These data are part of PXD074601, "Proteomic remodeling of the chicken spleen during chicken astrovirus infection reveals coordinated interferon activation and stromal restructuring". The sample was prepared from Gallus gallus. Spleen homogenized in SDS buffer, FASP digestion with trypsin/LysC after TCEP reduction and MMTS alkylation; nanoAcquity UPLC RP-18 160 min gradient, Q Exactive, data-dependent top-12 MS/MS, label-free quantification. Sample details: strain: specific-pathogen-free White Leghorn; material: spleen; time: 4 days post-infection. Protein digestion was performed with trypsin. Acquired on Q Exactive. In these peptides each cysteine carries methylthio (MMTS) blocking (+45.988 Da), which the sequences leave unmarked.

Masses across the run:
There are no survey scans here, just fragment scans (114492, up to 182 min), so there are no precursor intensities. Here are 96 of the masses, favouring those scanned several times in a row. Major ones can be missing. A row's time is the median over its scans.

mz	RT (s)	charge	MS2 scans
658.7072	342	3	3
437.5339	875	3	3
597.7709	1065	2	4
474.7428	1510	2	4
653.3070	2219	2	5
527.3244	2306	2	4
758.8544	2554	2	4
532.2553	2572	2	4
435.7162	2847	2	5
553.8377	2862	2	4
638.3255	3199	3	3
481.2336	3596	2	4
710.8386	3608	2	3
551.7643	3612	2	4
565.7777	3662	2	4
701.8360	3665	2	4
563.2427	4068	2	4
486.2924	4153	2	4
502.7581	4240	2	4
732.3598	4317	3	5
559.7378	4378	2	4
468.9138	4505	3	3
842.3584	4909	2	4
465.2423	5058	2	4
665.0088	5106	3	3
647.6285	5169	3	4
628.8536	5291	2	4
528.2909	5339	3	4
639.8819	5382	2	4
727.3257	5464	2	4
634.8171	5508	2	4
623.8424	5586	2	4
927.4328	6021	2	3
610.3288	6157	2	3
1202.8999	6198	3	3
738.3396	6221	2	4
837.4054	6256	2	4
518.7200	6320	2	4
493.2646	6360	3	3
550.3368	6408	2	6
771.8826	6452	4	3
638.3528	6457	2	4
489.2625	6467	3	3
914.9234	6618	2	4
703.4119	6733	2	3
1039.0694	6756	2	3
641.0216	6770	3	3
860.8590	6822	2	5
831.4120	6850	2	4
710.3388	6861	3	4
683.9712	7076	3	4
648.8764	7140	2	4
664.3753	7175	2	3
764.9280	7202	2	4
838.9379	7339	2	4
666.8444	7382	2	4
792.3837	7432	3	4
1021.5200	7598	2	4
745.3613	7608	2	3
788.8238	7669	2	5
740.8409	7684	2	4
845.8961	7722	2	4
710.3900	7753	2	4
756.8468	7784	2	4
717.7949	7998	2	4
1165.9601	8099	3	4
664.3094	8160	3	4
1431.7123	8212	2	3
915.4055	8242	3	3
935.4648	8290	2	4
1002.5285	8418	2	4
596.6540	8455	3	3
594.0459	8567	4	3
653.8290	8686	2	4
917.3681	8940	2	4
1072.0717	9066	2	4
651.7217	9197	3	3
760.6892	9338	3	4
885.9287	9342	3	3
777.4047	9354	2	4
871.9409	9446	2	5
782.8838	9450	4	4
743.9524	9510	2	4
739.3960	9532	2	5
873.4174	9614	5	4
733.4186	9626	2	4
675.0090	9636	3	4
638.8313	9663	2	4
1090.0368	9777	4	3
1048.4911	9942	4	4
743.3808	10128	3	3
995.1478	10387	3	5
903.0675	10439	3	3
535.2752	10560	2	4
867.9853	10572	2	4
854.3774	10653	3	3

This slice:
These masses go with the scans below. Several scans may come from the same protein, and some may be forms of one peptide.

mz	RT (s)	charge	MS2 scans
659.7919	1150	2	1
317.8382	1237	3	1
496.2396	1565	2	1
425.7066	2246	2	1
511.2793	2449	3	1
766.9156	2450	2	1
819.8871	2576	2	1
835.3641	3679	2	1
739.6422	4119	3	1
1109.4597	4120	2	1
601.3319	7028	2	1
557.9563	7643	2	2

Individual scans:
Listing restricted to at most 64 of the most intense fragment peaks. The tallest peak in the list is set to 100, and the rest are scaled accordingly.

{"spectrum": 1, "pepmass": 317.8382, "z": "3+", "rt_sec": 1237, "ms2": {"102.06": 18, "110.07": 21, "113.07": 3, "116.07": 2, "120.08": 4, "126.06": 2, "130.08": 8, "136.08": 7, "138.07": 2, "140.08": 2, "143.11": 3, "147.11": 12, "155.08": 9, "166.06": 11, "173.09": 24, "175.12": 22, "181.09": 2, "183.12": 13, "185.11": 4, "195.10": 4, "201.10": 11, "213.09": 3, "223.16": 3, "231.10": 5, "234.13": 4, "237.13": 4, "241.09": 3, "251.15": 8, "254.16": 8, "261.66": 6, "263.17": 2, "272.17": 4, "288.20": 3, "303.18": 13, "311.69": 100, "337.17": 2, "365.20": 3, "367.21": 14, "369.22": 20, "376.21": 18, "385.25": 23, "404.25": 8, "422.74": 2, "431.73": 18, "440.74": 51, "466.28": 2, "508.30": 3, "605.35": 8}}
Labelled peaks: y1 +R at 175.12; y2 +P at 272.17; y3 +P at 369.22; y4^2 +R at 263.17; y5^2 +P at 311.69; y6^2 +E at 376.21; y7^2 +E at 440.74; y2-H2O at 254.16; y4-NH3 at 508.30; y5-NH3 at 605.35; y5-NH3^2 at 303.18; y6-H2O^2 at 367.21; y7-H2O^2 at 431.73; a2 at 173.09; immonium E at 102.06
Best hit: AEEPRPPR
Chance of being right: 0.99
From: thioredoxin-dependent peroxiredoxin (PRDX4, A0A1D5PLH7)

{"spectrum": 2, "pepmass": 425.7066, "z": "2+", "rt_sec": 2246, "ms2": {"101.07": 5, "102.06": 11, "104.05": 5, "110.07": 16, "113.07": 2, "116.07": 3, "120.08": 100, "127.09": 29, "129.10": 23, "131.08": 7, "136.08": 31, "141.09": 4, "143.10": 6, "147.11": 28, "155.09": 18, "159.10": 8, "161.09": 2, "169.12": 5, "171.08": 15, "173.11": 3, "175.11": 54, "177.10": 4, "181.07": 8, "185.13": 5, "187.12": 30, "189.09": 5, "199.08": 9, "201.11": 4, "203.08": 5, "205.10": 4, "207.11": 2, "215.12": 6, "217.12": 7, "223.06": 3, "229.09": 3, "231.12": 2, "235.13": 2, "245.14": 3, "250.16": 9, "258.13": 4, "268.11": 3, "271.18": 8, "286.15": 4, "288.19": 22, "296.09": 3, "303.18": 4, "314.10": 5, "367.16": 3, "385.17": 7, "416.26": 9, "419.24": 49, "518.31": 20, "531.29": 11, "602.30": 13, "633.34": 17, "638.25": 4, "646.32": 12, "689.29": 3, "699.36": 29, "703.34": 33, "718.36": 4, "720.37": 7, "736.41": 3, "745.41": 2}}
Labelled peaks: y2 +QR at 303.18; y3 +L at 416.26; y4 +D at 531.29; y5 +D at 646.32; y6 +G at 703.34; b2 +FG at 205.10; y2-NH3 at 286.15; a2 at 177.10; immonium Q at 101.07; immonium F at 120.08
Best hit: FGDDLQR
Chance of being right: 0.99
From: Myb-like domain-containing protein (CUNH17orf49, A0A8V0X7S9)

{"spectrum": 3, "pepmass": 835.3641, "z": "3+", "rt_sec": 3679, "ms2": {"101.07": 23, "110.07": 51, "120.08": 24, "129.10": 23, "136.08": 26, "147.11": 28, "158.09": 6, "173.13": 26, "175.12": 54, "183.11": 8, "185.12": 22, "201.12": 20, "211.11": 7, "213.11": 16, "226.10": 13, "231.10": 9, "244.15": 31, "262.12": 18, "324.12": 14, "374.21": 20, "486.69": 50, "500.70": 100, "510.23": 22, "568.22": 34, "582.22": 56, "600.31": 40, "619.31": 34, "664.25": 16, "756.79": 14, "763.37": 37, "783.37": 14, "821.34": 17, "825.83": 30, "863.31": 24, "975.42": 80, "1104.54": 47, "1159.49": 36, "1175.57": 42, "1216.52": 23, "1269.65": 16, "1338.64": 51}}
Labelled peaks: y1 +R at 175.12; y6 at 600.31; y7 +Y at 763.37; y11 at 1104.54; y12 +A at 1175.57; y13 +Y at 1338.64; b7 at 863.31; b9^2 +HY at 582.22; y1-NH3 at 158.09; a1 at 101.07; immonium H at 110.07; immonium Y at 136.08
Best hit: QRGDEQCHYYAGGQVYPGEAAR picked at isotope +3
Chance of being right: 0.90
From: thioredoxin-dependent peroxiredoxin (PRDX4, A0A1D5PLH7)

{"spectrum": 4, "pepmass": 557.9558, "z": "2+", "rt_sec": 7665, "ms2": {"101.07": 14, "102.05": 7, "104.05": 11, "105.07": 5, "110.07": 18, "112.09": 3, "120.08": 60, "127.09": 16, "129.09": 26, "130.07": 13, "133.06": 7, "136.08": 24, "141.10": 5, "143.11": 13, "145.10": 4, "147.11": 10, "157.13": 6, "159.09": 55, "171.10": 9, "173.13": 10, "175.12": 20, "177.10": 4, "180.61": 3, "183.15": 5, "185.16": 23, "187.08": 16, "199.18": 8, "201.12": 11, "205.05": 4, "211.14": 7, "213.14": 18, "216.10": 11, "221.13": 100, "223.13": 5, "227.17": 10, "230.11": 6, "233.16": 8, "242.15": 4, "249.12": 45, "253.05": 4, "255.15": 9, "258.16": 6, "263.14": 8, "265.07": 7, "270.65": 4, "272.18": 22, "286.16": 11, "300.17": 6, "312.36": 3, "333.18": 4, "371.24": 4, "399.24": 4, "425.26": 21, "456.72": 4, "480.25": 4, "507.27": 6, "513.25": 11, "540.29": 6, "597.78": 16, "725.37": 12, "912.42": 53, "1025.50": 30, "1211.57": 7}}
Labelled peaks: none made
Best hit: unidentified

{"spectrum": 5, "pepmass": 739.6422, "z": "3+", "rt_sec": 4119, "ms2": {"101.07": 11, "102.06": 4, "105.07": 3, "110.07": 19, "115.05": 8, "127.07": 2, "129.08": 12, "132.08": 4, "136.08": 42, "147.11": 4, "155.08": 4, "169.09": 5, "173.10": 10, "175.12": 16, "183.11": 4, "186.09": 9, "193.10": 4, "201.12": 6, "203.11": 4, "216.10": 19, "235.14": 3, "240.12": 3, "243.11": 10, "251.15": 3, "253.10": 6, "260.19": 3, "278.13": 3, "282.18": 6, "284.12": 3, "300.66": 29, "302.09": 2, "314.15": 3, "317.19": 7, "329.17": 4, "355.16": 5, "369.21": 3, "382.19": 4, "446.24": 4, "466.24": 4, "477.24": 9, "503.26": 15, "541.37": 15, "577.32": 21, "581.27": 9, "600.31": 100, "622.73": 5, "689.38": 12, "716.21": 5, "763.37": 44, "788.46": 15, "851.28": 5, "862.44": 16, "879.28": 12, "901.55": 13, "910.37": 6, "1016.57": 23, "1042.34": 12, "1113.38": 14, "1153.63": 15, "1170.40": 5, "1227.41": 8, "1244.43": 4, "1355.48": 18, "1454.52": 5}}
Labelled peaks: y1 +R at 175.12; y3 +AA at 317.19; y4 +E at 446.24; y5 +G at 503.26; y6 +P at 600.31; y6^2 at 300.66; y7 +Y at 763.37; y7^2 at 382.19; y8 +V at 862.44; b6 at 716.21; b7 +Y at 879.28; b8 +Y at 1042.34; b9 +A at 1113.38; b10 +G at 1170.40; b11 +G at 1227.41; b12 +Q at 1355.48; a7 at 851.28; GQ internal at 186.09; PGE internal at 284.12; AGGQ internal at 314.15; PGEA internal at 355.16; immonium Q at 101.07; immonium E at 102.06; immonium H at 110.07; immonium Y at 136.08
Best hit: GDEQCHYYAGGQVYPGEAAR
Chance of being right: 0.99
From: thioredoxin-dependent peroxiredoxin (PRDX4, A0A1D5PLH7)

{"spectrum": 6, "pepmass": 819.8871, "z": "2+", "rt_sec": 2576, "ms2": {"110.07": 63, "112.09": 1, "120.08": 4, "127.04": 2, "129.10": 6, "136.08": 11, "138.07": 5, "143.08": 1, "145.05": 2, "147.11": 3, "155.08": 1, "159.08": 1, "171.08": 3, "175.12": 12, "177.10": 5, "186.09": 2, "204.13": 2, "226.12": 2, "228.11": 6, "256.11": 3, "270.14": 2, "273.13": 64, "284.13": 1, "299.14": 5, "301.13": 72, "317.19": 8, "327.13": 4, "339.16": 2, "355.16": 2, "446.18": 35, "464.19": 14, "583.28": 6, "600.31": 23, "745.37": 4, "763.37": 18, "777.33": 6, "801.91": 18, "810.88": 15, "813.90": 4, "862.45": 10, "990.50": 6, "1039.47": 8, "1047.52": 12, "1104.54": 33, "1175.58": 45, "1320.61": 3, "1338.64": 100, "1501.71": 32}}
Relative to scan 5, this peptide measures about 578.15 Da lighter. The peaks in common include scan 5's y1, y3, y6, y7 and y8. Moved by the same mass: scan 5's b7 to 301.13 (b2 here), b8 to 464.19 (b3 here), b12 to 777.33 (b7 here).
Labelled peaks: y1 +R at 175.12; y3 +AA at 317.19; y6 +PGE at 600.31; y7 +Y at 763.37; y8 +V at 862.45; y9 +Q at 990.50; y10 +G at 1047.52; y11 +G at 1104.54; y12 +A at 1175.58; y13 +Y at 1338.64; y14 +Y at 1501.71; b2 +HY at 301.13; b3 +Y at 464.19; b7 at 777.33; b9 +VY at 1039.47; y6-NH3 at 583.28; b3-H2O at 446.18; a2 at 273.13; p-H2O^2 at 810.88; AA internal at 143.08; PG internal at 155.08; GQ internal at 186.09; PGE internal at 284.13; YY-CO internal at 299.14; YY internal at 327.13; PGEA internal at 355.16; immonium H at 110.07; immonium Y at 136.08
Best hit: HYYAGGQVYPGEAAR
Chance of being right: 0.99
From: thioredoxin-dependent peroxiredoxin (PRDX4, A0A1D5PLH7)

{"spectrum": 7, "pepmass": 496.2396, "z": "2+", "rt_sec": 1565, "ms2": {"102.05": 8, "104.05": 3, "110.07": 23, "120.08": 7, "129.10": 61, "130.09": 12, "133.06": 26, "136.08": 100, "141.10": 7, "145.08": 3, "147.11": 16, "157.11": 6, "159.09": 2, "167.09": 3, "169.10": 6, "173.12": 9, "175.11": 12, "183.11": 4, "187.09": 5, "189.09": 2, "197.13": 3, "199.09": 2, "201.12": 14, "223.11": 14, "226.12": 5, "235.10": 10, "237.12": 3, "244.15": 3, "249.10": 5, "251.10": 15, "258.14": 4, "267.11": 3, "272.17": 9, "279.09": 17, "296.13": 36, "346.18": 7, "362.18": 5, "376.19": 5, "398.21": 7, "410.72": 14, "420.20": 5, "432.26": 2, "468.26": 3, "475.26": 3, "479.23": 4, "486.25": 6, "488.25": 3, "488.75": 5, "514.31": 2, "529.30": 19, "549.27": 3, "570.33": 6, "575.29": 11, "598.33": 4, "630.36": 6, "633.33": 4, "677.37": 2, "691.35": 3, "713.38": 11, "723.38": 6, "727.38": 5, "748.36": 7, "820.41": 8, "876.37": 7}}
Labelled peaks: none made
Best hit: unassigned

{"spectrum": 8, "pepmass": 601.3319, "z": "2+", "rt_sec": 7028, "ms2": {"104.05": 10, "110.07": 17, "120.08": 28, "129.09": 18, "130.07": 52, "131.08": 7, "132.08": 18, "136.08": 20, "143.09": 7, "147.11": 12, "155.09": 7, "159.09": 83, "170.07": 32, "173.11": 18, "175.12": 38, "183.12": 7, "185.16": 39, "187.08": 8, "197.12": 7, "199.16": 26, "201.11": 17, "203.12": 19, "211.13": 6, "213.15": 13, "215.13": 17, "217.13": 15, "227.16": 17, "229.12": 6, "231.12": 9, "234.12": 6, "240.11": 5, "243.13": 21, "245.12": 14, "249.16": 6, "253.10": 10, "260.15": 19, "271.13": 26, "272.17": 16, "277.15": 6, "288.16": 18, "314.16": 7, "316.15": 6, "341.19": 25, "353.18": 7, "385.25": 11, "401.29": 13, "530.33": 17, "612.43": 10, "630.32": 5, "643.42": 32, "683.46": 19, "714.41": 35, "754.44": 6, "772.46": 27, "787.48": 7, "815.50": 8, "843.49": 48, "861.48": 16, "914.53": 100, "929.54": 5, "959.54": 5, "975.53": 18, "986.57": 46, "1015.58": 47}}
Labelled peaks: y1 +R at 175.12; y3 +LL at 401.29; y4 +E at 530.33; y5 +L at 643.42; y6 +E at 772.46; y7 +A at 843.49; y8 +A at 914.53; y9 +T at 1015.58; y6-H2O at 754.44; immonium W at 159.09
Best hit: WTAAELELLR
Chance of being right: 0.99
From: Myb-like domain-containing protein (CUNH17orf49, A0A8V0X7S9)

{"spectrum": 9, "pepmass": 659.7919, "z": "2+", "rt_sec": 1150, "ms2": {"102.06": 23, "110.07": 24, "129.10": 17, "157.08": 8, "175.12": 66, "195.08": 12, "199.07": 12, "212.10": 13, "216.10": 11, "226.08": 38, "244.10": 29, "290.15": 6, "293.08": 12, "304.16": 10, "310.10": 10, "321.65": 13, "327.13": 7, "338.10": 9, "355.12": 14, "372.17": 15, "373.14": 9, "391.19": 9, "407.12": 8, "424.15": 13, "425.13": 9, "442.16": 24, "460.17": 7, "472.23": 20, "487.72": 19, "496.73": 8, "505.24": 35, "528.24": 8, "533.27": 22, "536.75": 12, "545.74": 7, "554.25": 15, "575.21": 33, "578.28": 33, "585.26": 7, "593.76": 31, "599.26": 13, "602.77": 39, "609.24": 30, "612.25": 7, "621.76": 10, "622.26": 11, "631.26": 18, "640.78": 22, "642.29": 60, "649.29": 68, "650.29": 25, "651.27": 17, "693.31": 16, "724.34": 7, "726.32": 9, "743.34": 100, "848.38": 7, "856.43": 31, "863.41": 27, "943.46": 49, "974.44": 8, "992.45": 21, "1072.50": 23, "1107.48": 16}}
Labelled peaks: y1 +R at 175.12; y2 +E at 304.16; y4 +HH at 578.28; y5 +D at 693.31; y7 +GL at 863.41; y8 +E at 992.45; y8^2 at 496.73; y9 +D at 1107.48; y9^2 at 554.25; y10^2 +P at 602.77; b2 +NP at 212.10; b3 +D at 327.13; y8-H2O at 974.44; y8-H2O^2 at 487.72; y10-H2O^2 at 593.76; b2-NH3 at 195.08; b3-NH3 at 310.10; immonium E at 102.06; immonium H at 110.07
Best hit: NPDEGLDHHER
Chance of being right: 0.99
From: Transforming growth factor beta receptor 3 (TGFBR3, Q90998)
Likely interfering peptide: ENESITHNTDR, 2+, precursor 658.30. Ions: y2 at 290.15; y3 at 391.19; b4 at 460.17; y4 at 505.24; y5 at 642.29; y6 at 743.34; y7 at 856.43; y8 at 943.46; y9 at 1072.50

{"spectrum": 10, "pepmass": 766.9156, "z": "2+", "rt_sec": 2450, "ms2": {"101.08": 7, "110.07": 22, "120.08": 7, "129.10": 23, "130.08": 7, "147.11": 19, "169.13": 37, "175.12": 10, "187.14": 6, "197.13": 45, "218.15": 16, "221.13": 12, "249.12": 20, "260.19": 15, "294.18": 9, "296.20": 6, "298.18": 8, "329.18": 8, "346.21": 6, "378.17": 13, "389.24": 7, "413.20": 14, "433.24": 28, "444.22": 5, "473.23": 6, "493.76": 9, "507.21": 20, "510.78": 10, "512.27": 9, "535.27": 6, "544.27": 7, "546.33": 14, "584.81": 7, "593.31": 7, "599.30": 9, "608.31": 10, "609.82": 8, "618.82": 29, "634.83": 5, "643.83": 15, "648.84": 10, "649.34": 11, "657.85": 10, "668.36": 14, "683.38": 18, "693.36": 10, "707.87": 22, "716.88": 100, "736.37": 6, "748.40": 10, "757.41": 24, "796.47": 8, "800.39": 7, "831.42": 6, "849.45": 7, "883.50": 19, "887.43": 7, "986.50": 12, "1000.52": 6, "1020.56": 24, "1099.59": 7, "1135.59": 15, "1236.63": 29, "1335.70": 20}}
Labelled peaks: y1 +K at 147.11; y2 +A at 218.15; y3 +Q at 346.21; y4 +S at 433.24; y5 +L at 546.33; y6 +H at 683.38; y7 +L at 796.47; y8 +S at 883.50; y9 +H at 1020.56; y9^2 at 510.78; y10 +D at 1135.59; y11 +T at 1236.63; y11^2 at 618.82; y12 +V at 1335.70; y12^2 at 668.36; y13^2 +P at 716.88; b2 +VP at 197.13; b3 +V at 296.20; b5 +TD at 512.27; b6 +H at 649.34; b7 +S at 736.37; b8 +L at 849.45; b9 +H at 986.50; b9^2 at 493.76; b10 +L at 1099.59; b12^2 +SQ at 657.85; b13^2 +A at 693.36; y1-NH3 at 130.08; y3-NH3 at 329.18; y11-H2O^2 at 609.82; y13-H2O^2 at 707.87; b11-H2O^2 at 584.81; b12-H2O^2 at 648.84; a2 at 169.13; p-H2O^2 at 757.41; PVT internal at 298.18; PVTD internal at 413.20; immonium H at 110.07
Best hit: VPVTDHSLHLSQAK picked at isotope +1
Chance of being right: 0.99
From: thioredoxin-dependent peroxiredoxin (PRDX4, A0A1D5PLH7)

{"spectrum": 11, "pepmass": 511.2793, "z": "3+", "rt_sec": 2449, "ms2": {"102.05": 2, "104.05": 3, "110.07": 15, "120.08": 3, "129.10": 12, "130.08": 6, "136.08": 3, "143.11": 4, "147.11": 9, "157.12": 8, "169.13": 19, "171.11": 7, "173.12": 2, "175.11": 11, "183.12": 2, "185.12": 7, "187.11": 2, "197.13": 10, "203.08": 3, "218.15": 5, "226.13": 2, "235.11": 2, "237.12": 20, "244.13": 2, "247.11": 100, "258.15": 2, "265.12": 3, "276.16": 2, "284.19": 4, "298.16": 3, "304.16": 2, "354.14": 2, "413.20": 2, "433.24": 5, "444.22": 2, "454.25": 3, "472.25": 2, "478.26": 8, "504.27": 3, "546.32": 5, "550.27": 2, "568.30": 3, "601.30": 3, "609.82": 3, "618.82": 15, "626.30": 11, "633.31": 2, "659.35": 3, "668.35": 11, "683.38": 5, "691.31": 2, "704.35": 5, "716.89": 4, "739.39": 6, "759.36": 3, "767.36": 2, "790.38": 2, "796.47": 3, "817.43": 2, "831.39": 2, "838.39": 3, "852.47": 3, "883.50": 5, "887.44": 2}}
Labelled peaks: y1 +K at 147.11; y2 +A at 218.15; y4 +SQ at 433.24; y5 +L at 546.32; y6 +H at 683.38; y7 +L at 796.47; y8 +S at 883.50; y10^2 +DH at 568.30; y11^2 +T at 618.82; y12^2 +V at 668.35; y13^2 +P at 716.89; y13^3 at 478.26; b2 +VP at 197.13; y11-H2O^2 at 609.82; y12-H2O^2 at 659.35; a2 at 169.13; TDH internal at 354.14; PVTD internal at 413.20; immonium H at 110.07
Best hit: VPVTDHSLHLSQAK
Chance of being right: 0.99
From: thioredoxin-dependent peroxiredoxin (PRDX4, A0A1D5PLH7)

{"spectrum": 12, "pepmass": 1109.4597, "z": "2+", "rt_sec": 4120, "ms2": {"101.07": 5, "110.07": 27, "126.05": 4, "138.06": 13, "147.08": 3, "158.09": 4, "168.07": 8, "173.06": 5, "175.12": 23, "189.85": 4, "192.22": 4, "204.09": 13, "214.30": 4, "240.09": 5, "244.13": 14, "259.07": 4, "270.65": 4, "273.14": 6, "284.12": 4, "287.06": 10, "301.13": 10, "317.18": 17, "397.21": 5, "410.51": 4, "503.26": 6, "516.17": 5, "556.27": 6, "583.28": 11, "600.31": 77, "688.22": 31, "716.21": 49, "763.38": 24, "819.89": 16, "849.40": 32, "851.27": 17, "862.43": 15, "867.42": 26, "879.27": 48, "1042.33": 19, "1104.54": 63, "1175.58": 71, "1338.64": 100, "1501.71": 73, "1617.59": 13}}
Labelled peaks: y1 +R at 175.12; y5 at 503.26; y6 +P at 600.31; y7 +Y at 763.38; y8 +V at 862.43; y11 +GGQ at 1104.54; y12 +A at 1175.58; y13 +Y at 1338.64; y14 +Y at 1501.71; y15^2 +H at 819.89; b2 +GD at 173.06; b6 at 716.21; b7 +Y at 879.27; b8 +Y at 1042.33; b14 at 1617.59; y1-NH3 at 158.09; y6-NH3 at 583.28; a6 at 688.22; CH-CO internal at 259.07; PGE internal at 284.12; CH internal at 287.06; immonium Q at 101.07; immonium H at 110.07
Best hit: GDEQCHYYAGGQVYPGEAAR picked at isotope +1
Chance of being right: 0.99
From: thioredoxin-dependent peroxiredoxin (PRDX4, A0A1D5PLH7)

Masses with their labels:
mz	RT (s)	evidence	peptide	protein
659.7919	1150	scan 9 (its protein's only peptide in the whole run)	NPDEGLDHHER	TGFBR3 (rests on one peptide)
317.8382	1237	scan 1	AEEPRPPR	PRDX4
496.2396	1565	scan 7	unassigned	-
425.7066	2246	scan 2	FGDDLQR	CUNH17orf49
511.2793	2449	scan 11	VPVTDHSLHLSQAK	PRDX4
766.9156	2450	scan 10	VPVTDHSLHLSQAK picked at isotope +1	PRDX4
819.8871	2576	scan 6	HYYAGGQVYPGEAAR	PRDX4
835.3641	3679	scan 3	QRGDEQCHYYAGGQVYPGEAAR picked at isotope +3	PRDX4
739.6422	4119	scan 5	GDEQCHYYAGGQVYPGEAAR	PRDX4
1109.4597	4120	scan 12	GDEQCHYYAGGQVYPGEAAR picked at isotope +1	PRDX4
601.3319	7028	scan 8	WTAAELELLR	CUNH17orf49
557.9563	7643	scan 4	unassigned	-

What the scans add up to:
- Scans 1, 3, 5, 6, 10, 11 and 12: 5 peptides of thioredoxin-dependent peroxiredoxin (PRDX4, A0A1D5PLH7). These scans cover residues 31-74 of its 265 residues.
- Scans 2 and 8: 2 peptides of Myb-like domain-containing protein (CUNH17orf49, A0A8V0X7S9). These scans cover residues 245-254 and 260-266 of its 366 residues.